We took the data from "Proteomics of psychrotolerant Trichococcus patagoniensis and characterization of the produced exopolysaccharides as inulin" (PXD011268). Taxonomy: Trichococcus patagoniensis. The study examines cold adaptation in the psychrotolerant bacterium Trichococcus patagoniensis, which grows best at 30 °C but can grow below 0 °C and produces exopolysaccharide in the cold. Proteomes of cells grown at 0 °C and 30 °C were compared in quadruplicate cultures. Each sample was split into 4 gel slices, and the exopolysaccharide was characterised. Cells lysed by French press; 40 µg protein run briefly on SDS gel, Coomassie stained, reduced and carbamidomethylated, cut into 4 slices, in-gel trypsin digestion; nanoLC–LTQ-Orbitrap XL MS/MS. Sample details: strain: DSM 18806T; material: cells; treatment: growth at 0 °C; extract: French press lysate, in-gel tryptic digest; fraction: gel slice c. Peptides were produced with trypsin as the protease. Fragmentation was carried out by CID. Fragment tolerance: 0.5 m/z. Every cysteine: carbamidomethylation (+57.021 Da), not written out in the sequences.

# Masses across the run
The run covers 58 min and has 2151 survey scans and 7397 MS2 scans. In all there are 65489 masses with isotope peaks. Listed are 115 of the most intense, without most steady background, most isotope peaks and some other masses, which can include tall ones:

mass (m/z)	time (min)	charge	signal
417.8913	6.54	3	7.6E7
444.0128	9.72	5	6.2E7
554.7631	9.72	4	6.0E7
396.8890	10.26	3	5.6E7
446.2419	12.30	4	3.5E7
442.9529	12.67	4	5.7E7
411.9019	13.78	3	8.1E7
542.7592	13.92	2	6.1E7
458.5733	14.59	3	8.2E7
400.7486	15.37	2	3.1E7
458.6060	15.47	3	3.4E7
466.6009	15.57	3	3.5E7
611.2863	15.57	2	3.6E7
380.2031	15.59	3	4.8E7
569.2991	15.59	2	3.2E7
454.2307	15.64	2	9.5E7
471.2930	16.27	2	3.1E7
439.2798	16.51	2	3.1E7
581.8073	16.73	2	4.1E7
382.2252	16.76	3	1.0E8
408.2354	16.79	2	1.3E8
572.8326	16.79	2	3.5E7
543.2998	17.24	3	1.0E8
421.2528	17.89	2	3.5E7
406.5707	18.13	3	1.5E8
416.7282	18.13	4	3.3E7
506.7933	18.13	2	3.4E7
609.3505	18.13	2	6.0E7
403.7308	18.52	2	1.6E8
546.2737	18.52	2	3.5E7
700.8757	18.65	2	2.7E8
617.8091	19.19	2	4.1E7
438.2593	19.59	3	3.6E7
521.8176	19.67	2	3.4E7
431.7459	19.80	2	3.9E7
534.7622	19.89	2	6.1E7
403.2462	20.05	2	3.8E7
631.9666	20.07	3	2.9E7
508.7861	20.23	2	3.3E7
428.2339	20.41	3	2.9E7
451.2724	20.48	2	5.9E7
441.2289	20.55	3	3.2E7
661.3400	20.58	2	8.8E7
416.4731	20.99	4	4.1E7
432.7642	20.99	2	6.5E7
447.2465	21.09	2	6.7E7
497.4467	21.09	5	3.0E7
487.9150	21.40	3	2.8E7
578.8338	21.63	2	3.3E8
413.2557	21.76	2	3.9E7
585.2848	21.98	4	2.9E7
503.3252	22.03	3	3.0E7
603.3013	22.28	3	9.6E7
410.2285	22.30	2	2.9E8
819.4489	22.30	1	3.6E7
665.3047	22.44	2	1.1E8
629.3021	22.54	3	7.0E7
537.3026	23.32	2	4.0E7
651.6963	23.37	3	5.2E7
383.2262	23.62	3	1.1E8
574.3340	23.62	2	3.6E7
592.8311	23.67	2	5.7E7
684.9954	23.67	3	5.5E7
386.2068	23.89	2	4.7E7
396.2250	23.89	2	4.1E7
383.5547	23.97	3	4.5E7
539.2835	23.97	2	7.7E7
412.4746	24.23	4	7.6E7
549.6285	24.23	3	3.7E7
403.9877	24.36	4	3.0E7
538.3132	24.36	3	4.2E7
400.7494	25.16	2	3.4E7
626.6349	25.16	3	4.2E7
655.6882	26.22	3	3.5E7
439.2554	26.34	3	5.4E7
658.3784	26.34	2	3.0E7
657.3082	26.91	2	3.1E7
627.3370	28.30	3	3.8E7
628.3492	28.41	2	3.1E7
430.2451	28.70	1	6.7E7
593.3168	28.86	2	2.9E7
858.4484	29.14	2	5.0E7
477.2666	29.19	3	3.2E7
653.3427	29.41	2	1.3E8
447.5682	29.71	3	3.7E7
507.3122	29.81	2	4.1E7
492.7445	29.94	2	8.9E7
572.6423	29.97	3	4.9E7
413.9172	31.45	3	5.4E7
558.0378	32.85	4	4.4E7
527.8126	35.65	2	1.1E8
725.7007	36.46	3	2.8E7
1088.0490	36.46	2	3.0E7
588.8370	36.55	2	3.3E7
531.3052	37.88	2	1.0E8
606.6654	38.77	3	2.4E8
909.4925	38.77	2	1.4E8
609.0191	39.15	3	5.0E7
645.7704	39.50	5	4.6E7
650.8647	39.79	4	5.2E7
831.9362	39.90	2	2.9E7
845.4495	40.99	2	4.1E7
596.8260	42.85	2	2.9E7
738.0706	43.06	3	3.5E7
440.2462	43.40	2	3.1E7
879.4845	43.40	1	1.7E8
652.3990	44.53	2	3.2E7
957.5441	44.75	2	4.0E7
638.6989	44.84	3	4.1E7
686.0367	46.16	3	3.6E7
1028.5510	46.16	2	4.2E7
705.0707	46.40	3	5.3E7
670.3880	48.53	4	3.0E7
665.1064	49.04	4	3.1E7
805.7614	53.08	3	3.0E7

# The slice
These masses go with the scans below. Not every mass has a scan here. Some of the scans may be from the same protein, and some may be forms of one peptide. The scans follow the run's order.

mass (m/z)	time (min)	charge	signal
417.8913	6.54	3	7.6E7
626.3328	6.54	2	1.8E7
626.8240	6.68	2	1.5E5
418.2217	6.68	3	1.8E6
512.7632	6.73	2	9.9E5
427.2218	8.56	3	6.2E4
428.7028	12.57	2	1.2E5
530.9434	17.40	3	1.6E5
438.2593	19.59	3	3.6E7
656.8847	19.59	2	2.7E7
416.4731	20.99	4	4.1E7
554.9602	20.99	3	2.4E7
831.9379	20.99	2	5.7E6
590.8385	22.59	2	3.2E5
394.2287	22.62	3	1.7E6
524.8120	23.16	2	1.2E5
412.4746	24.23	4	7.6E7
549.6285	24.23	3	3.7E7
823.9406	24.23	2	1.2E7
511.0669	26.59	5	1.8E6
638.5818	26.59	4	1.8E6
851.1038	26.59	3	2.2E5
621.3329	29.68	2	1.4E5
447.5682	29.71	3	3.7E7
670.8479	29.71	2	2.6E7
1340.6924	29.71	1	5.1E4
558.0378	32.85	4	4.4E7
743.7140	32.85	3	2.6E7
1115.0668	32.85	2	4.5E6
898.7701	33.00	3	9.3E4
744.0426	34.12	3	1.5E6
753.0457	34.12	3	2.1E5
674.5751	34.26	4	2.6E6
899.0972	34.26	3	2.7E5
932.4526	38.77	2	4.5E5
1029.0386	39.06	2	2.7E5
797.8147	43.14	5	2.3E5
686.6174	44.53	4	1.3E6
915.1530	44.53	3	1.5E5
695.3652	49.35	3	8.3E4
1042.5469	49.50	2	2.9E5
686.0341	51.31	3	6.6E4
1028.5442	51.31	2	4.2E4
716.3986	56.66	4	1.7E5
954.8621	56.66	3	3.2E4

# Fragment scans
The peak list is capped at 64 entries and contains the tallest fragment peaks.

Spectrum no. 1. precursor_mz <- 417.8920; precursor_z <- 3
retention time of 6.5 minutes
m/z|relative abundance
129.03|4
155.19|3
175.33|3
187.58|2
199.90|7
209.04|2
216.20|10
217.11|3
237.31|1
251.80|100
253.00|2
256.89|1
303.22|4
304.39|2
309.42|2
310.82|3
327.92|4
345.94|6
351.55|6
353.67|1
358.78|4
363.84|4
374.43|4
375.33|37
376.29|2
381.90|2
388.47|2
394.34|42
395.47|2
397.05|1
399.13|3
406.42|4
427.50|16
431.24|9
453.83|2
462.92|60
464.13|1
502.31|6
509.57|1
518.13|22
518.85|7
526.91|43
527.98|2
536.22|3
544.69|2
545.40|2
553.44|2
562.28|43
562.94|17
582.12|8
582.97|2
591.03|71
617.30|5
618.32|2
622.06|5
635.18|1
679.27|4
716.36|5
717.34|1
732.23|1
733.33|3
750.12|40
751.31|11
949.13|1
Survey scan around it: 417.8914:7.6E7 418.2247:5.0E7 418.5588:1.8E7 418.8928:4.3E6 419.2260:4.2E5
Suggested sequence: AGAQAHVDAGAKR [very high, 99%]
Explained peaks:
- y2, 303.22
- y4, 431.24
- y4^2, 216.20
- y5, 502.31
- y5^2, 251.80
- y7, 716.36
- y7^2, 358.78
- y8^2, 427.50
- y9^2, 462.92
- y10^2, 526.91
- y11^2, 562.28
- y12^2, 591.03
- y12^3, 394.34
- b2, 129.03
- b5, 399.13
- b6, 536.22
- b8-NH3, 733.33
- y11^3 or b8^2, 375.33
- y7 isotope, 717.34

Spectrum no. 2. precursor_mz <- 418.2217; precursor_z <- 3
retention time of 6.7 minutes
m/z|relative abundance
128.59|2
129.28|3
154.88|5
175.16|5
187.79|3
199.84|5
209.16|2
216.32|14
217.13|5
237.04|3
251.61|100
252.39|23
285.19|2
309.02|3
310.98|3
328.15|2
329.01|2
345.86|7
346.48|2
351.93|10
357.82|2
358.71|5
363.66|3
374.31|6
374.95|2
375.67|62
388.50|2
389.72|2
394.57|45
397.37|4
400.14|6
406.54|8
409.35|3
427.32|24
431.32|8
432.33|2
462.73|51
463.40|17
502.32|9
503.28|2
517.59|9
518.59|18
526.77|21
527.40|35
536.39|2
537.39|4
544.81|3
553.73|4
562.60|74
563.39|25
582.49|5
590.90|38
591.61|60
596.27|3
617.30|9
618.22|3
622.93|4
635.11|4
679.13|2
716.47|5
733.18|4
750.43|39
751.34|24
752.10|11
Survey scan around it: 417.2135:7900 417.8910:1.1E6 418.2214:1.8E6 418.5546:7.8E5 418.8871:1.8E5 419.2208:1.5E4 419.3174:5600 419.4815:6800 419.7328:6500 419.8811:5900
Suggested sequence: AGAQAHVDAGAKR via the M+1 peak [low, 55%]; alternatively AGAQ[Deamidated]AHVDAGAKR [very low, 35%]
Deamidation and a 13C precursor both add about 1 Da.
Explained peaks (top candidate):
- y1, 175.16
- y3, 374.31
- y4, 431.32
- y4^2, 216.32
- y5, 502.32
- y5^2, 251.61
- y6, 617.30
- y7, 716.47
- y7^2, 358.71
- y8^2, 427.32
- y9^2, 462.73
- y10^2, 526.77
- y10^3, 351.93
- y11^2, 562.60
- y12^2, 590.90
- y12^3, 394.57
- b4, 328.15
- b6, 536.39
- b8, 750.43
- b8^2, 375.67
- y4 isotope, 432.33
- y5 isotope, 503.28
- y6 isotope, 618.22
- b8 isotope, 751.34

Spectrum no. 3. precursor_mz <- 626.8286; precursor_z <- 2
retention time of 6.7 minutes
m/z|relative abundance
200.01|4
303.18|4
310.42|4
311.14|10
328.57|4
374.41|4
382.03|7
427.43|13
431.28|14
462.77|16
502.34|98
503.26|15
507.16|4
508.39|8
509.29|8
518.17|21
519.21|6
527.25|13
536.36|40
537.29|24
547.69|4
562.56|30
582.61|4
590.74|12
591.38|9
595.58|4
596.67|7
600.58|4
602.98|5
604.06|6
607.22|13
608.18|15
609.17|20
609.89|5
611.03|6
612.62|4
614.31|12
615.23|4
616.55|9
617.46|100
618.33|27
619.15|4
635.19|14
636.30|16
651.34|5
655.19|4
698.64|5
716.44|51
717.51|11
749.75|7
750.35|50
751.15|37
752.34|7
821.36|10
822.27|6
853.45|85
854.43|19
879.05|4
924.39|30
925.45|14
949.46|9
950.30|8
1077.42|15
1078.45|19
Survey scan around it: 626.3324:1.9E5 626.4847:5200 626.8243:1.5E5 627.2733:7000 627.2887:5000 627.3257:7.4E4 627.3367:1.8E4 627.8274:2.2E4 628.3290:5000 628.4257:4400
Compared with scan 1, the neutral mass is about 0.99 Da heavier. Recurring here: scan 1's y2, y4, y5, y7, y8^2, y9^2, y10^2 and y12^2.
Suggested sequence: AGAQ[Deamidated]AHVDAGAKR [moderate, 70%]; alternatively AGAQAHVDAGAKR via the M+1 peak [very low, 25%]
Deamidation and a 13C precursor both add about 1 Da.
Explained peaks (top candidate):
- y2, 303.18
- y4, 431.28
- y5, 502.34
- y6, 617.46
- y7, 716.44
- y8, 853.45
- y8^2, 427.43
- y9, 924.39
- y9^2, 462.77
- y10^2, 527.25
- y12^2, 591.38
- b3, 200.01
- b7, 636.30
- b12, 1078.45
- b4-H2O, 311.14
- b5-H2O, 382.03
- a6, 509.29
- y5 isotope, 503.26
- y7 isotope, 717.51
- y8 isotope, 854.43
- y9 isotope, 925.45

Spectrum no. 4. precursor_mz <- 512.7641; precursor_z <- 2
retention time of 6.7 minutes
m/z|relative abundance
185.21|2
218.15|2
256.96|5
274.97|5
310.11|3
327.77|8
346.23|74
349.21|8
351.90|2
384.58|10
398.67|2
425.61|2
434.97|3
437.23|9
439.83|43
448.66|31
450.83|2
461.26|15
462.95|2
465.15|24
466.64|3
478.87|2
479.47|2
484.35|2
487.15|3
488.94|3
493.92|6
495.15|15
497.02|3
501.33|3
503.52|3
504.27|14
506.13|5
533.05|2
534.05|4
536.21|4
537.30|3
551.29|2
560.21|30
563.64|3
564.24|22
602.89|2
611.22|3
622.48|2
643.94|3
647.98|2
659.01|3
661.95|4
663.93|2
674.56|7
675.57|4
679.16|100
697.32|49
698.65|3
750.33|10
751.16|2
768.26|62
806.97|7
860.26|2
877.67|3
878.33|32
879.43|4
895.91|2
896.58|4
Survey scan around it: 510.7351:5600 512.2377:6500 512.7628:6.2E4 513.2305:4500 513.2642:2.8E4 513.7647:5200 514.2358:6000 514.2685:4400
Suggested sequence: GAQAHVDAGAK [very high, 99%]
Explained peaks:
- y2, 218.15
- y3, 274.97
- y4, 346.23
- y5, 461.26
- y6, 560.21
- y7, 697.32
- y8, 768.26
- y8^2, 384.58
- y9^2, 448.66
- b5, 465.15
- b6, 564.24
- b7, 679.16
- b8, 750.33
- b10, 878.33
- b4-H2O, 310.11
- b10-H2O, 860.26
- a5, 437.23
- b10^2 or y9-H2O^2, 439.83

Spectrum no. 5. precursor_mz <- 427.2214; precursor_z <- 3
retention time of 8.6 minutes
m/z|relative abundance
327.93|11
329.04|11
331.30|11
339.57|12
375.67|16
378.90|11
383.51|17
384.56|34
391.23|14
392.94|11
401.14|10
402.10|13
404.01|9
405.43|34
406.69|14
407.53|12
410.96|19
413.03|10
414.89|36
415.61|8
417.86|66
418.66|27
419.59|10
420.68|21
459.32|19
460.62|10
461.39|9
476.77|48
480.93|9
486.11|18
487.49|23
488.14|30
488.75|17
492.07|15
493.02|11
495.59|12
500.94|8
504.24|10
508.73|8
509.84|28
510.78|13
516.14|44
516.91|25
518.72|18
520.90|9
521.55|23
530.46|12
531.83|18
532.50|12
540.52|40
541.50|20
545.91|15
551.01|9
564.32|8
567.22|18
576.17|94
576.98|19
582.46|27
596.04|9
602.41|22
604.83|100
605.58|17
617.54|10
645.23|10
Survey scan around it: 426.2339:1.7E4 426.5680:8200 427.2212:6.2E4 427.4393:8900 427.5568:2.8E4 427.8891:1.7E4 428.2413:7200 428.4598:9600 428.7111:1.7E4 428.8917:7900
Compared with scan 1, this peptide measures about 27.99 Da heavier. Shifted by that mass, divided by the ion's charge: that scan's y2 to 331.30, y4 to 459.32, y9^2 to 476.77, y11^2 to 576.17, y12^2 to 604.83.
Suggested sequence: AGAQAHVDAGAK[Formyl]R [high, 90%]
Explained peaks:
- y2, 331.30
- y4, 459.32
- y9^2, 476.77
- y11^2, 576.17
- y12^2, 604.83

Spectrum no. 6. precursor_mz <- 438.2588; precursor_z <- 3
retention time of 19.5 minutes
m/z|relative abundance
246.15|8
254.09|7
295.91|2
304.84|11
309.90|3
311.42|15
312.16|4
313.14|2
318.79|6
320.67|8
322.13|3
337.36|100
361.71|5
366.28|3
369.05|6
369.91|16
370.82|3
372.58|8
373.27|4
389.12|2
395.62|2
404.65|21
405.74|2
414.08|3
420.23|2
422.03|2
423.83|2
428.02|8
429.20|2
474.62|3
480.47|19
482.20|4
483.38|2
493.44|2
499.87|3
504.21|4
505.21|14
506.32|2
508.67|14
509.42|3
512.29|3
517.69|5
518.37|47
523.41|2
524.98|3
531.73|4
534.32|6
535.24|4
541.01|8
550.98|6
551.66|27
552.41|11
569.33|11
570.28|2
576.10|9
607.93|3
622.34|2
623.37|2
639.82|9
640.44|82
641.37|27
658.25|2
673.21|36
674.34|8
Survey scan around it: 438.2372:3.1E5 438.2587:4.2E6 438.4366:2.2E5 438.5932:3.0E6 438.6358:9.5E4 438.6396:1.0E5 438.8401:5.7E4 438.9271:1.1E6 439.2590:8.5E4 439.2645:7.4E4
Suggested sequence: RVLLSAPAGSDVK [very high, 99%]
Explained peaks:
- y2, 246.15
- y5, 505.21
- y6, 576.10
- y7, 673.21
- y7^2, 337.36
- y8^2, 372.58
- b4, 482.20
- b5, 569.33
- b6, 640.44
- b8^2, 404.65
- y5 isotope, 506.32
- b5 isotope, 570.28
- b6 isotope, 641.37
- y7 isotope, 674.34

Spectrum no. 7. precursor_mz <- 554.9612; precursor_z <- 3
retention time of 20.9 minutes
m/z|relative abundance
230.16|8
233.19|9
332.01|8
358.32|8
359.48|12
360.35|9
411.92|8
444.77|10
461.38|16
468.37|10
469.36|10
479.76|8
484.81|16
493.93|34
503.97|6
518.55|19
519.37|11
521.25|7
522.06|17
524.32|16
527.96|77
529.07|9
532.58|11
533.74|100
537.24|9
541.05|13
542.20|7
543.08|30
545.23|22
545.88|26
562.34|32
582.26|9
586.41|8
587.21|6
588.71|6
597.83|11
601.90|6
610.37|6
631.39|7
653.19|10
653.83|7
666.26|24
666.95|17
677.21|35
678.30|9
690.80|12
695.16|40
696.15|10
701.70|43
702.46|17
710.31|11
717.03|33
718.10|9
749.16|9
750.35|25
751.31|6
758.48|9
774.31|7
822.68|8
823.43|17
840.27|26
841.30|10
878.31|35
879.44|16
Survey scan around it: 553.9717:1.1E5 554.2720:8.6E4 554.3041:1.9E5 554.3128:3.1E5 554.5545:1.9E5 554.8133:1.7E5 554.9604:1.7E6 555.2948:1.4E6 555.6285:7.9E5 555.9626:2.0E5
Suggested sequence: M[Oxidation]LAHLLKYDTTQGR [very high, 99%]
Explained peaks:
- y5, 562.34
- y6, 677.21
- y7, 840.27
- y10^2, 597.83
- y11^2, 666.26
- y11^3, 444.77
- y12^2, 701.70
- y13^2, 758.48
- b3, 332.01
- b5, 582.26
- b6, 695.16
- b7, 823.43
- b8^2, 493.93
- b10^2, 601.90
- y5-NH3, 545.23
- y10-H2O^2, 588.71
- y8^2 or b8-H2O^2, 484.81
- y6 isotope, 678.30
- b6 isotope, 696.15
- y7 isotope, 841.30

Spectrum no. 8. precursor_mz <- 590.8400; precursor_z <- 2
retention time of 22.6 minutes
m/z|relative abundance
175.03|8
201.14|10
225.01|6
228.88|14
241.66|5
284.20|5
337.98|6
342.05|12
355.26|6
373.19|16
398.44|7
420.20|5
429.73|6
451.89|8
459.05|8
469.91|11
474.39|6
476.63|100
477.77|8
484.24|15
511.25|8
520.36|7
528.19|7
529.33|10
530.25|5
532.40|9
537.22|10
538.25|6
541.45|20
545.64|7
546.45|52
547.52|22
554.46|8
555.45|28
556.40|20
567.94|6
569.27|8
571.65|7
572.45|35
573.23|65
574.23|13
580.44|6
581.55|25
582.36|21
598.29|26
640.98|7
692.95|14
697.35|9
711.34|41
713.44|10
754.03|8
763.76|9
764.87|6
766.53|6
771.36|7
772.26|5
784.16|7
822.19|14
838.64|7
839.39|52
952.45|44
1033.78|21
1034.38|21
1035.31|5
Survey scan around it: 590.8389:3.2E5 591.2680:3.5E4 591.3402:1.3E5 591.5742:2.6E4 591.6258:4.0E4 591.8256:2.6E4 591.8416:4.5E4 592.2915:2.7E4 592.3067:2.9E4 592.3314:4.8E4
Suggested sequence: VEIQLNSIHK [very high, 99%]
Explained peaks:
- y2, 284.20
- y4, 484.24
- y5, 598.29
- y6, 711.34
- y7, 839.39
- y7^2, 420.20
- y8, 952.45
- y8^2, 476.63
- y9^2, 541.45
- b2, 228.88
- b3, 342.05
- b6, 697.35
- b7, 784.16
- b9, 1034.38
- y9-H2O^2, 532.40
- a2, 201.14
- p-H2O^2, 581.55
- b9 isotope, 1035.31

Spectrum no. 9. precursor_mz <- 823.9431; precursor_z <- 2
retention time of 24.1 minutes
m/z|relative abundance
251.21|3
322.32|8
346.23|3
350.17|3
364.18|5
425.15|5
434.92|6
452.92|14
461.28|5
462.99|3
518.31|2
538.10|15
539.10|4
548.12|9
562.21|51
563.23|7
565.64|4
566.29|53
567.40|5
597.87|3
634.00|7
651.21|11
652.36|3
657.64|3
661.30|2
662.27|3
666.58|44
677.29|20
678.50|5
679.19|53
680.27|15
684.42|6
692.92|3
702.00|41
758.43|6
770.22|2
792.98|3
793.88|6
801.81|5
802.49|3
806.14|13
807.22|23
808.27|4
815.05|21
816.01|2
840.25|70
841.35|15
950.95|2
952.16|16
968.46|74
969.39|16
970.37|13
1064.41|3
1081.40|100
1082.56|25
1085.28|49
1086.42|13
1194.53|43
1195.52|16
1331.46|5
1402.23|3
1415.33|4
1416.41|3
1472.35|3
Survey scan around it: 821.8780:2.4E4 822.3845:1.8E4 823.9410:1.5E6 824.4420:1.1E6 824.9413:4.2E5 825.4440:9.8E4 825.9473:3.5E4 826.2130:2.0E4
Relative to scan 7, this peptide measures about 15.99 Da lighter. Recurring here: that scan's y5, y6, y7, y10^2, y11^2, y12^2 and y13^2. Shifted by that mass: scan 7's b5 to 566.29, b6 to 679.19, b7 to 807.22.
Suggested sequence: MLAHLLKYDTTQGR [very high, 99%]
Explained peaks:
- y4, 461.28
- y5, 562.21
- y6, 677.29
- y7, 840.25
- y8, 968.46
- y9, 1081.40
- y10, 1194.53
- y10^2, 597.87
- y11, 1331.46
- y11^2, 666.58
- y12^2, 702.00
- y13^2, 758.43
- b4, 452.92
- b5, 566.29
- b6, 679.19
- b7, 807.22
- b9, 1085.28
- y9-NH3, 1064.41
- b5-H2O, 548.12
- b6-H2O, 661.30
- a4, 425.15
- a5, 538.10
- a6, 651.21
- p-H2O^2, 815.05
- y5 isotope, 563.23
- b5 isotope, 567.40
- b6 isotope, 680.27
- b7 isotope, 808.27
- y7 isotope, 841.35
- y8 isotope, 969.39
- y9 isotope, 1082.56
- b9 isotope, 1086.42
- y10 isotope, 1195.52

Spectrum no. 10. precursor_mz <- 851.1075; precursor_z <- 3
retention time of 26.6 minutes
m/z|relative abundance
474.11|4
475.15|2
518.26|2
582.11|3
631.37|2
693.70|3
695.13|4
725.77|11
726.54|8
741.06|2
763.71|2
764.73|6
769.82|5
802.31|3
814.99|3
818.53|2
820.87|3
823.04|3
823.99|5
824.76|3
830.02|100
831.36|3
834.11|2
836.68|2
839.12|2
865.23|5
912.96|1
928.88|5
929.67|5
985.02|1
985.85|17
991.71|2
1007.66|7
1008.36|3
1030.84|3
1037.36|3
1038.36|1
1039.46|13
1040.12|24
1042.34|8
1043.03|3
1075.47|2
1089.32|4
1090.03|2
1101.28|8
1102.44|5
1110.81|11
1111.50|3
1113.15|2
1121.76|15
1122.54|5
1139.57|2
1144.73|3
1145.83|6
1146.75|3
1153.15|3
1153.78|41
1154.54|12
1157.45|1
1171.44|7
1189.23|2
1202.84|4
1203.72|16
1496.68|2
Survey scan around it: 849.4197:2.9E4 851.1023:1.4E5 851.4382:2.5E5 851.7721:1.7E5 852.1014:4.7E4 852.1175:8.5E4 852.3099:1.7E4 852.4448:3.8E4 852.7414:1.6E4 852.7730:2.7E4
Relative to scan 7, the neutral mass is about 888.44 Da heavier. The peaks in common include scan 7's b5. Shifted by that mass, divided by the ion's charge: scan 7's y10^2 to 1042.34 (y18^2 here), y11^2 to 1110.81 (y19^2 here).
Suggested sequence: M[Oxidation]LAHLLKYDTTQGRFNGDVEVK [very high, 99%]
Explained peaks:
- y4, 474.11
- y13^2, 725.77
- y15^2, 865.23
- y16^2, 928.88
- y17^2, 985.85
- y18^2, 1042.34
- y19^2, 1110.81
- b5, 582.11
- b14^2, 823.04
- b18^2, 1039.46
- b19^2, 1089.32
- b20^2, 1153.78

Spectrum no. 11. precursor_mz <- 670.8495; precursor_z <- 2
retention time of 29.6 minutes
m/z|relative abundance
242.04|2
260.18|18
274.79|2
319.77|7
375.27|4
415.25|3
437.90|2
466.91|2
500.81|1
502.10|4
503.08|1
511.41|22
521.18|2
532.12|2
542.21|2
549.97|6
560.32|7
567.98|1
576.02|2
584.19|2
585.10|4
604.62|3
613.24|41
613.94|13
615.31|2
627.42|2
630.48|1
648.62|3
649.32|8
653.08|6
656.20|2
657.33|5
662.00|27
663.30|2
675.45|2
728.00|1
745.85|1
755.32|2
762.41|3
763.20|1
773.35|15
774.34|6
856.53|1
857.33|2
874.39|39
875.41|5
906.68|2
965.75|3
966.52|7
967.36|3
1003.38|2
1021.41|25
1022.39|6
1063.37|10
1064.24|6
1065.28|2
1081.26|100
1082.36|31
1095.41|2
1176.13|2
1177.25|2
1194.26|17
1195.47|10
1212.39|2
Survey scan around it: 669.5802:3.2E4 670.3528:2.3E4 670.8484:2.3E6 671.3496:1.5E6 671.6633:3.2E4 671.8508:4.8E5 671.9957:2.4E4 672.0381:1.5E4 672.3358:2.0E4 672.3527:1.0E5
Suggested sequence: DGFFTVNGKDIK [very high, 99%]
Explained peaks:
- y2, 260.18
- y3, 375.27
- y5, 560.32
- y7, 773.35
- y8, 874.39
- y9, 1021.41
- y9^2, 511.41
- y11^2, 613.24
- b4, 466.91
- b9, 966.52
- b10, 1081.26
- b11, 1194.26
- y6-H2O, 656.20
- y6-NH3, 657.33
- y9-H2O, 1003.38
- b5-H2O, 549.97
- b6-H2O, 649.32
- b10-H2O, 1063.37
- p-H2O^2, 662.00
- y7 isotope, 774.34
- y8 isotope, 875.41
- b9 isotope, 967.36
- y9 isotope, 1022.39
- b10 isotope, 1082.36

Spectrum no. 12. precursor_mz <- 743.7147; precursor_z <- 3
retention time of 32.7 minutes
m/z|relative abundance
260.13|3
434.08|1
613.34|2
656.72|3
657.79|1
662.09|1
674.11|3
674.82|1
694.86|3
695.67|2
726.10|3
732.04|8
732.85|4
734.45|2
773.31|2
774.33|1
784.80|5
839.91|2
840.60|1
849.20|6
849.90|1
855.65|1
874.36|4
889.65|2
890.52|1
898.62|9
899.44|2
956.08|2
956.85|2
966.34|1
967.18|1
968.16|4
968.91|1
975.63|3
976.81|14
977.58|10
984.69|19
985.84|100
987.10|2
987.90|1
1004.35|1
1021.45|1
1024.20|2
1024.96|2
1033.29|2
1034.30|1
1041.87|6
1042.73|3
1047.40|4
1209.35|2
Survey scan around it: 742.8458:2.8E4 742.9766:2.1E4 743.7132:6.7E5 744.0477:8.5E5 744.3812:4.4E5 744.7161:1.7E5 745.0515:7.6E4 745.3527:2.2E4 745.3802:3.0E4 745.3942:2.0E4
Against scan 11, the neutral mass is about 888.44 Da heavier. The peaks in common include that scan's y2, y7, y8 and y11^2. Shifted by that mass, divided by the ion's charge: scan 11's y9^2 to 956.08 (y17^2 here).
Suggested sequence: FNGDVEVKDGFFTVNGKDIK [very high, 99%]
Explained peaks:
- y2, 260.13
- y6, 674.11
- y7, 773.31
- y8, 874.36
- y11^2, 613.34
- y14^2, 784.80
- y15^2, 849.20
- y16^2, 898.62
- y17^2, 956.08
- y18^2, 984.69
- y18^3, 656.72
- b18^2, 985.84
- y18-H2O^2, 975.63
- b18-NH3^2 or b18-H2O^2, 976.81
- y7 isotope, 774.33

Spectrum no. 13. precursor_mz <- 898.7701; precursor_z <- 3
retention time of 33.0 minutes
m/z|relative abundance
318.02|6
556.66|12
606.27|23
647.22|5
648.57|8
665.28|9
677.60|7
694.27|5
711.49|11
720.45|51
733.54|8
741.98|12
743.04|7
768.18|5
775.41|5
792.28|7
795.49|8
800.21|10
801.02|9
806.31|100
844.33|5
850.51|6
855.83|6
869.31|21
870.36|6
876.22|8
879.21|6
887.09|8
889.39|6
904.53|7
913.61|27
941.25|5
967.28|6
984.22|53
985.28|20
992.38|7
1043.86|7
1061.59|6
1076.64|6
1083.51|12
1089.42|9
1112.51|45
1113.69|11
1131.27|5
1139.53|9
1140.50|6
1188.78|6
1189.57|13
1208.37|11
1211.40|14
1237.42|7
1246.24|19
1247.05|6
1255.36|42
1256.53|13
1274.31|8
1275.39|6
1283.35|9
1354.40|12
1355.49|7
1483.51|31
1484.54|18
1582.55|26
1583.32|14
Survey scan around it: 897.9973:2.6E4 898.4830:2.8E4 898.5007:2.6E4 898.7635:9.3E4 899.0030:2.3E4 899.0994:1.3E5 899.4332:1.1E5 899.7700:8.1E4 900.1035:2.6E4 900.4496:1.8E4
Suggested sequence: YDTTQGRFNGDVEVKDGFFTVNGK [very high, 99%]
Explained peaks:
- y3, 318.02
- y6, 665.28
- y8, 869.31
- y9, 984.22
- y10, 1112.51
- y10^2, 556.66
- y11, 1211.40
- y11^2, 606.27
- y13^2, 720.45
- y15^2, 806.31
- y22^2, 1208.37
- b9, 1083.51
- b11, 1255.36
- b12, 1354.40
- b13, 1483.51
- b13^2, 741.98
- b14, 1582.55
- b15^2, 855.83
- b16^2, 913.61
- b19^2, 1089.42
- b20^2, 1139.53
- b21^2, 1188.78
- b22^2, 1246.24
- b23^2, 1274.31
- y6-H2O, 647.22
- y9-NH3, 967.28
- y13-H2O^2, 711.49
- a8, 941.25
- y8 isotope, 870.36
- y9 isotope, 985.28
- y10 isotope, 1113.69
- b11 isotope, 1256.53
- b12 isotope, 1355.49
- b13 isotope, 1484.54

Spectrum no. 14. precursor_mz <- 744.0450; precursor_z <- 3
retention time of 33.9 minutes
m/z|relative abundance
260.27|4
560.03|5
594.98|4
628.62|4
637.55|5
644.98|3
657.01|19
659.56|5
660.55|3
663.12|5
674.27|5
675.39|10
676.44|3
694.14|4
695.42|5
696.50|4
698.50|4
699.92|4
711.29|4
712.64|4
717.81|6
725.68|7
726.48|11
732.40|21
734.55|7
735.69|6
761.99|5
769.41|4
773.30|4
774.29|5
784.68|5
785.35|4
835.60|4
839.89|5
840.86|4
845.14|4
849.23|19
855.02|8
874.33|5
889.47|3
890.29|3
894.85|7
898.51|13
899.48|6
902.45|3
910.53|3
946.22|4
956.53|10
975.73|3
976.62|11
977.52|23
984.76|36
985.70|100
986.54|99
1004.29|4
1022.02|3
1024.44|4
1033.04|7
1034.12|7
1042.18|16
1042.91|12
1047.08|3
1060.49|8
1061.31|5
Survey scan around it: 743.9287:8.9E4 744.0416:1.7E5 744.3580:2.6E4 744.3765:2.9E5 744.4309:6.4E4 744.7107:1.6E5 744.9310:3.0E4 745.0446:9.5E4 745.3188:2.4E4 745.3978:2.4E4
Relative to scan 12, the neutral mass is about 0.99 Da heavier. The peaks in common include that scan's b18^2, y2, y6, y7, y15^2, y16^2, y18^2 and y18^3.
Suggested sequence: FN[Deamidated]GDVEVKDGFFTVNGKDIK [moderate, 75%]; alternatively FNGDVEVKDGFFTVN[Deamidated]GKDIK [very low, 10%]
These differ only in where the modification sits.
Explained peaks (top candidate):
- y2, 260.27
- y6, 674.27
- y7, 773.30
- y15^2, 849.23
- y16^2, 898.51
- y18^2, 984.76
- y18^3, 657.01
- y19^2, 1042.18
- b6, 663.12
- b18^2, 985.70
- b19^2, 1042.91

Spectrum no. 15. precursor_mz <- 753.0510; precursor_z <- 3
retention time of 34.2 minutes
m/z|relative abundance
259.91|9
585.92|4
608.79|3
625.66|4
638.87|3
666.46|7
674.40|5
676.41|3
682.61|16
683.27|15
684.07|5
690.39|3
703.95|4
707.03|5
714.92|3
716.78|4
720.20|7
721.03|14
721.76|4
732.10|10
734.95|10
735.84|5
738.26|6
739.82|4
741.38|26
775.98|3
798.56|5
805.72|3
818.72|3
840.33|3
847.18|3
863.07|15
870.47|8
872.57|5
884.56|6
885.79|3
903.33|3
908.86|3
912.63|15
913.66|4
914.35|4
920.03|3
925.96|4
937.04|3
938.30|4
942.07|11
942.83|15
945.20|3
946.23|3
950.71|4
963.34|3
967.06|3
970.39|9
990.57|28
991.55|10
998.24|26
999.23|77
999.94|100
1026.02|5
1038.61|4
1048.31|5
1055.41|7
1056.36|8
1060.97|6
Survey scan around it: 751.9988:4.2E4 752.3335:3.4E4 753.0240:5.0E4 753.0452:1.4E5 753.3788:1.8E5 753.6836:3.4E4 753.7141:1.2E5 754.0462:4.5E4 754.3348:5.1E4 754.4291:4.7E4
Compared with scan 12, the neutral mass is about 28.01 Da heavier. Recurring here: scan 12's y2 and y6. Moved by the same mass, divided by the ion's charge: that scan's b18^2 to 999.94, y14^2 to 798.56, y15^2 to 863.07, y16^2 to 912.63, y17^2 to 970.39.
Suggested sequence: FNGDVEVKDGFFT[Formyl]VNGKDIK [moderate, 75%]
Explained peaks:
- y2, 259.91
- y6, 674.40
- y14^2, 798.56
- y15^2, 863.07
- y16^2, 912.63
- y17^2, 970.39
- b17^2, 942.07
- b18^2, 999.94
- b19^2, 1056.36
- y8-H2O, 884.56
- b18-H2O^2, 990.57

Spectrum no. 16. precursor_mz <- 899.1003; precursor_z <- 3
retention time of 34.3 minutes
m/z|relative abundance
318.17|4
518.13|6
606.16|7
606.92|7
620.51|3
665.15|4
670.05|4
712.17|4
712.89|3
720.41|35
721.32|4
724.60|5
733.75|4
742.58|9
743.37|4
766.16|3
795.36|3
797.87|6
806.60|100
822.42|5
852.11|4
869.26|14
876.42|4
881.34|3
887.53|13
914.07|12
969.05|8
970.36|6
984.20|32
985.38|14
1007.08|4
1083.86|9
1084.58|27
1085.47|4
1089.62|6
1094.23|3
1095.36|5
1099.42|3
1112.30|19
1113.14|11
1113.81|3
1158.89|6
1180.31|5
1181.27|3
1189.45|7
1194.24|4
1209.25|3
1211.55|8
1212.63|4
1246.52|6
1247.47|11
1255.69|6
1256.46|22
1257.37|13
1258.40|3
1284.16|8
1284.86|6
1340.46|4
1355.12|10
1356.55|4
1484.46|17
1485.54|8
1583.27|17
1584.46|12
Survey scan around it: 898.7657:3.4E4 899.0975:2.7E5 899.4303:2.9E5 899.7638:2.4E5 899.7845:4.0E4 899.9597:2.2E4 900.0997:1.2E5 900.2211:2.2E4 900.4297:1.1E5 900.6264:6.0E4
Relative to scan 13, the neutral mass is about 0.99 Da heavier. Recurring here: scan 13's b22^2, y6, y8, y9, y10, y11, y11^2 and y13^2.
Suggested sequence: YDTTQGRFN[Deamidated]GDVEVKDGFFTVNGK [high, 95%]
Explained peaks:
- y5, 518.13
- y6, 665.15
- y8, 869.26
- y9, 984.20
- y10, 1112.30
- y11, 1211.55
- y11^2, 606.16
- y12, 1340.46
- y13^2, 720.41
- b8, 969.05
- b11, 1256.46
- b13, 1484.46
- b13^2, 742.58
- b14, 1583.27
- b16^2, 914.07
- b21^2, 1189.45
- b22^2, 1246.52
- y10-NH3, 1095.36
- y15^2 or y22^3, 806.60
- y9 isotope, 985.38
- y10 isotope, 1113.14
- y11 isotope, 1212.63
- b11 isotope, 1257.37
- b13 isotope, 1485.54
- b14 isotope, 1584.46

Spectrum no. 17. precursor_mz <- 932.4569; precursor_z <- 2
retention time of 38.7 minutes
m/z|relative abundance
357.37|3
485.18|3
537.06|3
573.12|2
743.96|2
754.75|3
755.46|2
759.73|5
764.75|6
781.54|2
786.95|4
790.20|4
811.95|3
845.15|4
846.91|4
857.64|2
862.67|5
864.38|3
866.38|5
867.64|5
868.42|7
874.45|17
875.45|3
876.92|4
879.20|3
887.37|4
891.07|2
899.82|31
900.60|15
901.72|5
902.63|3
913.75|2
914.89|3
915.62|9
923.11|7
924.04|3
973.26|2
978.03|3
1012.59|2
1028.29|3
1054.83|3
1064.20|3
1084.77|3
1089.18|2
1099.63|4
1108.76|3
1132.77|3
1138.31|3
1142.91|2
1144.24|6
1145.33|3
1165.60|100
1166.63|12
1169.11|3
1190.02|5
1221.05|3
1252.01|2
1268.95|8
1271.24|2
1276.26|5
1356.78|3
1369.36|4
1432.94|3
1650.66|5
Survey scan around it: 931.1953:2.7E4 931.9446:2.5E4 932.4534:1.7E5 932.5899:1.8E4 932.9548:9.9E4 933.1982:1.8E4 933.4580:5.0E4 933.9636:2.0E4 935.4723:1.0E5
Suggested sequence: no peptide assigned

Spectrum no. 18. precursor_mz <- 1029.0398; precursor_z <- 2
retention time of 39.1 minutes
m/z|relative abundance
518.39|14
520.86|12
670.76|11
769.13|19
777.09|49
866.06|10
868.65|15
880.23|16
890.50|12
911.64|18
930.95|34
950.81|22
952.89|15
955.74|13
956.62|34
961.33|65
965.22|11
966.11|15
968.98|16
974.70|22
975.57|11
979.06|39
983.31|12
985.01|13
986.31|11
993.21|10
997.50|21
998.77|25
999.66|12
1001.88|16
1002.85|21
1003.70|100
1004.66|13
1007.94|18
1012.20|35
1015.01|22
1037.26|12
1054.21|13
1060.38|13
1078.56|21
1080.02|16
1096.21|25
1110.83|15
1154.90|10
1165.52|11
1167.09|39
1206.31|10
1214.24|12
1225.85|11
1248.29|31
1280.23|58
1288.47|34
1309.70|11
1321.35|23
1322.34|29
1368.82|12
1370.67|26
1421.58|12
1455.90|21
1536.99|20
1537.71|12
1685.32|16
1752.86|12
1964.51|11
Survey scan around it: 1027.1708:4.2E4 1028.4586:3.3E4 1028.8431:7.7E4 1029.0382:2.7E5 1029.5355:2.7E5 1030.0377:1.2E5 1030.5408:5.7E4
Suggested sequence: IQEVEGIEVVAIN[Deamidated]DLTDAK [very low, 25%]
Explained peaks:
- y7, 777.09
- y9, 961.33
- y10, 1060.38
- y12, 1288.47
- b7, 769.13
- b10, 1096.21
- b12, 1280.23
- b8-H2O, 880.23

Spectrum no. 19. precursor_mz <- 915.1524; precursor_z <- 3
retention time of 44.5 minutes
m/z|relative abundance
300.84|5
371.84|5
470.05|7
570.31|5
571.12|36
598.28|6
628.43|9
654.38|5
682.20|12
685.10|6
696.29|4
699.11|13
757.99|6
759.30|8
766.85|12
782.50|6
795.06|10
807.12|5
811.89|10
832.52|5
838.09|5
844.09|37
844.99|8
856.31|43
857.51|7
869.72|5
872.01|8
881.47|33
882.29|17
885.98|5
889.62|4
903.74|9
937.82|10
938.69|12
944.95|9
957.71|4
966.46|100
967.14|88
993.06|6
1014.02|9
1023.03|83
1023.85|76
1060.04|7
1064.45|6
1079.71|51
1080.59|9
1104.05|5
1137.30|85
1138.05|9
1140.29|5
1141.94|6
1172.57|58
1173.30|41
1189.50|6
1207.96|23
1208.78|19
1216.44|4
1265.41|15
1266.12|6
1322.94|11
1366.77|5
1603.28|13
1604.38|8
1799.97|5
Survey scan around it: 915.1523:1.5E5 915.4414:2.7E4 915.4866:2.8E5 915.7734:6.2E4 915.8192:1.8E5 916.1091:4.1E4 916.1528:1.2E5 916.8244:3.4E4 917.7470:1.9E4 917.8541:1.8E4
Suggested sequence: VDNAADILGLTEYLDRKPAALSGGQR [very high, 99%]
Explained peaks:
- y8, 759.30
- y9, 856.31
- y11^2, 571.12
- y12^2, 628.43
- y13^2, 685.10
- y14^2, 766.85
- y16^2, 881.47
- y17^2, 937.82
- y18^2, 966.46
- y19^2, 1023.03
- y20^2, 1079.71
- y21^2, 1137.30
- y22^2, 1172.57
- y23^2, 1207.96
- y24^2, 1265.41
- y24^3, 844.09
- y25^2, 1322.94
- b7, 699.11
- b17^2, 944.95
- b18^2, 993.06
- b20^2, 1064.45
- y18-H2O^2, 957.71
- y19-H2O^2, 1014.02
- b7-NH3, 682.20
- y9 isotope, 857.51

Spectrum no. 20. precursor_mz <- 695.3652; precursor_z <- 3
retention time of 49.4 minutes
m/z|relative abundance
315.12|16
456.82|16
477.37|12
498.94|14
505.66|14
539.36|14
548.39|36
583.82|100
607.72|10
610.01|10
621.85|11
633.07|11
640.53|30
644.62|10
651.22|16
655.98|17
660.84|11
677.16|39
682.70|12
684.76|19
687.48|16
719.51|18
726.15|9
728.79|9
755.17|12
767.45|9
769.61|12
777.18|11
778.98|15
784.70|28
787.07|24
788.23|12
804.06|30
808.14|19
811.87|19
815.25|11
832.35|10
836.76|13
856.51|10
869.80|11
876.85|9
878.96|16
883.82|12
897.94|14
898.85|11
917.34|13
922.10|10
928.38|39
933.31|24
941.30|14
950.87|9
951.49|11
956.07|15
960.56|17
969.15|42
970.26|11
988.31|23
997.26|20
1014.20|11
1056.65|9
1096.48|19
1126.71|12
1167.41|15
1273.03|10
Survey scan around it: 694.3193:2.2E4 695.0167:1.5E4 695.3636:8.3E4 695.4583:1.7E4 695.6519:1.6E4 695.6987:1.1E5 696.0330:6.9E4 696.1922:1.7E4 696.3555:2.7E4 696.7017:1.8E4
Suggested sequence: IQEVEGIEVVAINDLT[Formyl]DAK [high, 85%]
Explained peaks:
- y7, 804.06
- y8, 917.34
- y9, 988.31
- y17^2, 922.10
- b6, 655.98
- b9, 997.26
- b10, 1096.48
- b10^2, 548.39
- b11, 1167.41
- b11^2, 583.82
- b14^2, 755.17
- b15^2, 811.87
- b18^2, 969.15

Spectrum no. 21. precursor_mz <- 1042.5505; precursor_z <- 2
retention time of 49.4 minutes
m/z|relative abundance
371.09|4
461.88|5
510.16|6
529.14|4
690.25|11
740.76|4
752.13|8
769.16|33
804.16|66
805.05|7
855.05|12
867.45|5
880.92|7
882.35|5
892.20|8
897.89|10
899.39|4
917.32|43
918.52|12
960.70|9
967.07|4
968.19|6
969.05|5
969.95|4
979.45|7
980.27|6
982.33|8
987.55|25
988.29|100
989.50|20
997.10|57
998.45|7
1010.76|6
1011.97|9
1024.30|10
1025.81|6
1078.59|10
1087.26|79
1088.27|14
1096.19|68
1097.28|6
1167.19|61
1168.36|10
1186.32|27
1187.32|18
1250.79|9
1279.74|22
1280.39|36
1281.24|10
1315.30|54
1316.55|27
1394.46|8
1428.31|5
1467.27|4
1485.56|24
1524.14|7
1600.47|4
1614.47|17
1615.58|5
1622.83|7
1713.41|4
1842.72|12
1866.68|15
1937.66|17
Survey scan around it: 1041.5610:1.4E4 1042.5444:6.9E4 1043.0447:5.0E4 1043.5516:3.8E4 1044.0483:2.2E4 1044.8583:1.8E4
The same neutral mass as scan 20, in a different charge state and at about the same time. Recurring here: that scan's b9, b10, b11, y7, y8 and y9.
Suggested sequence: IQEVEGIEVVAINDLT[Formyl]DAK [high, 85%]
Explained peaks:
- y4, 461.88
- y6, 690.25
- y7, 804.16
- y8, 917.32
- y9, 988.29
- y10, 1087.26
- y11, 1186.32
- y12, 1315.30
- y13, 1428.31
- y14, 1485.56
- y15, 1614.47
- y16, 1713.41
- y17, 1842.72
- b3, 371.09
- b7, 769.16
- b9, 997.10
- b10, 1096.19
- b11, 1167.19
- b12, 1280.39
- b13, 1394.46
- b15, 1622.83
- b17, 1866.68
- b18, 1937.66
- b7-NH3, 752.13
- y7 isotope, 805.05
- y8 isotope, 918.52
- y10 isotope, 1088.27
- b10 isotope, 1097.28
- b11 isotope, 1168.36
- y11 isotope, 1187.32
- b12 isotope, 1281.24
- y15 isotope, 1615.58

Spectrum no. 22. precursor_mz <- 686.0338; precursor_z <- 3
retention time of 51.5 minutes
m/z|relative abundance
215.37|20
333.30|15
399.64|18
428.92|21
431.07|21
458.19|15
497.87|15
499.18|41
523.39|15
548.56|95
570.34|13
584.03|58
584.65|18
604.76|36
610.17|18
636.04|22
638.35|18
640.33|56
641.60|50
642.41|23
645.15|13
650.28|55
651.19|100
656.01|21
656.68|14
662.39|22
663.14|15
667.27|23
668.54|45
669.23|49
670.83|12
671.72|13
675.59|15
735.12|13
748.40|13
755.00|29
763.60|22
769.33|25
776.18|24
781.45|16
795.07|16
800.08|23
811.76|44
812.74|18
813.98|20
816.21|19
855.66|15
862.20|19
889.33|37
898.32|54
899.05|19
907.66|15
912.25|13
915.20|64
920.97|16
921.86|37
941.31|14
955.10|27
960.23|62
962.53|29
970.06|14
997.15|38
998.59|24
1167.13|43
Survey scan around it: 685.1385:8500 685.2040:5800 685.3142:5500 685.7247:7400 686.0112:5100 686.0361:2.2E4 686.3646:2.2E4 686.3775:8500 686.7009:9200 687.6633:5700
Compared with scan 20, this peptide measures about 27.99 Da lighter. Recurring here: that scan's b6, b10^2, b11^2 and b15^2. Shifted by that mass: that scan's y7 to 776.18, y8 to 889.33, y9 to 960.23.
Suggested sequence: IQEVEGIEVVAINDLTDAK [very high, 99%]
Explained peaks:
- y6, 662.39
- y7, 776.18
- y8, 889.33
- y9, 960.23
- b6, 656.01
- b7, 769.33
- b8, 898.32
- b9^2, 499.18
- b10^2, 548.56
- b11^2, 584.03
- b15^2, 811.76
- b16^2, 862.20
- y6-NH3, 645.15

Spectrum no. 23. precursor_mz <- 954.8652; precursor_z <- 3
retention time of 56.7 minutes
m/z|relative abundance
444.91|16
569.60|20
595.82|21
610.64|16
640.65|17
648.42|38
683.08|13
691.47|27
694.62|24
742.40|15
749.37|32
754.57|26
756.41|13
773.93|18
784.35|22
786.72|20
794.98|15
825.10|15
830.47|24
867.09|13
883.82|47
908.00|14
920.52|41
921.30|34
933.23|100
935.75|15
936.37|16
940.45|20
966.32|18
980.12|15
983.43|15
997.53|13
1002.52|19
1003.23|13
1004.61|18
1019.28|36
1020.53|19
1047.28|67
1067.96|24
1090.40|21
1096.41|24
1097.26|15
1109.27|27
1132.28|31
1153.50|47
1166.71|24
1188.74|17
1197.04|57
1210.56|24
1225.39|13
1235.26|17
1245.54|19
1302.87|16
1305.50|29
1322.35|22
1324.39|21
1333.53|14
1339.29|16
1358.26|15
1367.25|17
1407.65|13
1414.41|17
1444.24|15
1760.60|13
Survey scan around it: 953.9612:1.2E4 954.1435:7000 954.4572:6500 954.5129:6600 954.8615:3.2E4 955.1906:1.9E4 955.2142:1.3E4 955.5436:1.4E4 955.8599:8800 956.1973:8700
Suggested sequence: IQEVEGIEVVAINDLTDAKMLAHLLK [high, 90%]
Explained peaks:
- y6, 694.62
- y16^2, 883.82
- y17^2, 933.23
- y18^2, 983.43
- y19^2, 1047.28
- y22^2, 1197.04
- b9, 997.53
- b10, 1096.41
- b19^2, 1019.28
- b23^2, 1245.54
- b10 isotope, 1097.26

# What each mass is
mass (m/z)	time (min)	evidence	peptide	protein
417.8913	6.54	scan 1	AGAQAHVDAGAKR	Glyceraldehyde-3-phosphate dehydrogenase (A0A2T5IN64)
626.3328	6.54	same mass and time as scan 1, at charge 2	AGAQAHVDAGAKR	Glyceraldehyde-3-phosphate dehydrogenase (A0A2T5IN64)
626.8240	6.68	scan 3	AGAQ[Deamidated]AHVDAGAKR (uncertain)	Glyceraldehyde-3-phosphate dehydrogenase (A0A2T5IN64)
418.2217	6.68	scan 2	AGAQAHVDAGAKR via the M+1 peak (uncertain)	Glyceraldehyde-3-phosphate dehydrogenase (A0A2T5IN64)
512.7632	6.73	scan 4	GAQAHVDAGAK	Glyceraldehyde-3-phosphate dehydrogenase (A0A2T5IN64)
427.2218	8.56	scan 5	AGAQAHVDAGAK[Formyl]R	Glyceraldehyde-3-phosphate dehydrogenase (A0A2T5IN64)
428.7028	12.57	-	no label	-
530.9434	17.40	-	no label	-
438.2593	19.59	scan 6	RVLLSAPAGSDVK	Glyceraldehyde-3-phosphate dehydrogenase (A0A2T5IN64)
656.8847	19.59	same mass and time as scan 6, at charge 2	RVLLSAPAGSDVK	Glyceraldehyde-3-phosphate dehydrogenase (A0A2T5IN64)
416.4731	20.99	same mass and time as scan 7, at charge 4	M[Oxidation]LAHLLKYDTTQGR	Glyceraldehyde-3-phosphate dehydrogenase (A0A2T5IN64)
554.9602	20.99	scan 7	M[Oxidation]LAHLLKYDTTQGR	Glyceraldehyde-3-phosphate dehydrogenase (A0A2T5IN64)
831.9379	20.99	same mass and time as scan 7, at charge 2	M[Oxidation]LAHLLKYDTTQGR	Glyceraldehyde-3-phosphate dehydrogenase (A0A2T5IN64)
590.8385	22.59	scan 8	VEIQLNSIHK	Carbohydrate ABC transporter ATP-binding protein (CUT1 family) (A0A2T5IJI8)
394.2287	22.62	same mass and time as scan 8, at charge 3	VEIQLNSIHK	Carbohydrate ABC transporter ATP-binding protein (CUT1 family) (A0A2T5IJI8)
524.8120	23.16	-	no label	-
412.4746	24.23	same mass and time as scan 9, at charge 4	MLAHLLKYDTTQGR	Glyceraldehyde-3-phosphate dehydrogenase (A0A2T5IN64)
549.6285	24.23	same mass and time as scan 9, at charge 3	MLAHLLKYDTTQGR	Glyceraldehyde-3-phosphate dehydrogenase (A0A2T5IN64)
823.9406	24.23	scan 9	MLAHLLKYDTTQGR	Glyceraldehyde-3-phosphate dehydrogenase (A0A2T5IN64)
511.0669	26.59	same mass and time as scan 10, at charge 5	M[Oxidation]LAHLLKYDTTQGRFNGDVEVK	Glyceraldehyde-3-phosphate dehydrogenase (A0A2T5IN64)
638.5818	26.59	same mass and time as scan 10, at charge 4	M[Oxidation]LAHLLKYDTTQGRFNGDVEVK	Glyceraldehyde-3-phosphate dehydrogenase (A0A2T5IN64)
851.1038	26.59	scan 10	M[Oxidation]LAHLLKYDTTQGRFNGDVEVK	Glyceraldehyde-3-phosphate dehydrogenase (A0A2T5IN64)
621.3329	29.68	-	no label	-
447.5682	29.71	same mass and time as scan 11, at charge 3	DGFFTVNGKDIK	Glyceraldehyde-3-phosphate dehydrogenase (A0A2T5IN64)
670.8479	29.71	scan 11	DGFFTVNGKDIK	Glyceraldehyde-3-phosphate dehydrogenase (A0A2T5IN64)
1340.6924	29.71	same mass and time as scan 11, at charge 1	DGFFTVNGKDIK	Glyceraldehyde-3-phosphate dehydrogenase (A0A2T5IN64)
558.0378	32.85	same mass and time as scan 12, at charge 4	FNGDVEVKDGFFTVNGKDIK	Glyceraldehyde-3-phosphate dehydrogenase (A0A2T5IN64)
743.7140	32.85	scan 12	FNGDVEVKDGFFTVNGKDIK	Glyceraldehyde-3-phosphate dehydrogenase (A0A2T5IN64)
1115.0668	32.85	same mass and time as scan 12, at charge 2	FNGDVEVKDGFFTVNGKDIK	Glyceraldehyde-3-phosphate dehydrogenase (A0A2T5IN64)
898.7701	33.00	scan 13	YDTTQGRFNGDVEVKDGFFTVNGK	Glyceraldehyde-3-phosphate dehydrogenase (A0A2T5IN64)
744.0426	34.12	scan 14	FN[Deamidated]GDVEVKDGFFTVNGKDIK (site uncertain)	Glyceraldehyde-3-phosphate dehydrogenase (A0A2T5IN64)
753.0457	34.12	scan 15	FNGDVEVKDGFFT[Formyl]VNGKDIK (uncertain)	Glyceraldehyde-3-phosphate dehydrogenase (A0A2T5IN64), if the peptide is right
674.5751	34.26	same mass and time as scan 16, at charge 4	YDTTQGRFN[Deamidated]GDVEVKDGFFTVNGK	Glyceraldehyde-3-phosphate dehydrogenase (A0A2T5IN64)
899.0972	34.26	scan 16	YDTTQGRFN[Deamidated]GDVEVKDGFFTVNGK	Glyceraldehyde-3-phosphate dehydrogenase (A0A2T5IN64)
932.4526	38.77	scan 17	no label	-
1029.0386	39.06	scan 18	IQEVEGIEVVAIN[Deamidated]DLTDAK (only a guess)	Glyceraldehyde-3-phosphate dehydrogenase (A0A2T5IN64), if the peptide is right
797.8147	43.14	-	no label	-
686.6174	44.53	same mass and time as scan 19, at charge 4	VDNAADILGLTEYLDRKPAALSGGQR	Carbohydrate ABC transporter ATP-binding protein (CUT1 family) (A0A2T5IJI8)
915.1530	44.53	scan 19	VDNAADILGLTEYLDRKPAALSGGQR	Carbohydrate ABC transporter ATP-binding protein (CUT1 family) (A0A2T5IJI8)
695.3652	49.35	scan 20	IQEVEGIEVVAINDLT[Formyl]DAK	Glyceraldehyde-3-phosphate dehydrogenase (A0A2T5IN64)
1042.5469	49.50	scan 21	IQEVEGIEVVAINDLT[Formyl]DAK	Glyceraldehyde-3-phosphate dehydrogenase (A0A2T5IN64)
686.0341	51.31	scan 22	IQEVEGIEVVAINDLTDAK	Glyceraldehyde-3-phosphate dehydrogenase (A0A2T5IN64)
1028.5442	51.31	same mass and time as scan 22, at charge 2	IQEVEGIEVVAINDLTDAK	Glyceraldehyde-3-phosphate dehydrogenase (A0A2T5IN64)
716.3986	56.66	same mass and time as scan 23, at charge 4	IQEVEGIEVVAINDLTDAKMLAHLLK	Glyceraldehyde-3-phosphate dehydrogenase (A0A2T5IN64)
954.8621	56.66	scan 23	IQEVEGIEVVAINDLTDAKMLAHLLK	Glyceraldehyde-3-phosphate dehydrogenase (A0A2T5IN64)

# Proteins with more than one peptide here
- Scans 1, 2, 3, 4, 5, 6, 7, 9, 10, 11, 12, 13, 14, 16, 20, 21, 22 and 23: 10 peptides of Glyceraldehyde-3-phosphate dehydrogenase (C8U37_105161, A0A2T5IN64). These scans cover residues 21-73 and 104-128 of its 333 residues. Scans 15 and 18 may belong here too.
- Scans 8 and 19: 2 peptides of Carbohydrate ABC transporter ATP-binding protein (CUT1 family) (C8U37_11175, A0A2T5IJI8). These scans cover residues 2-11 and 116-141 of its 369 residues.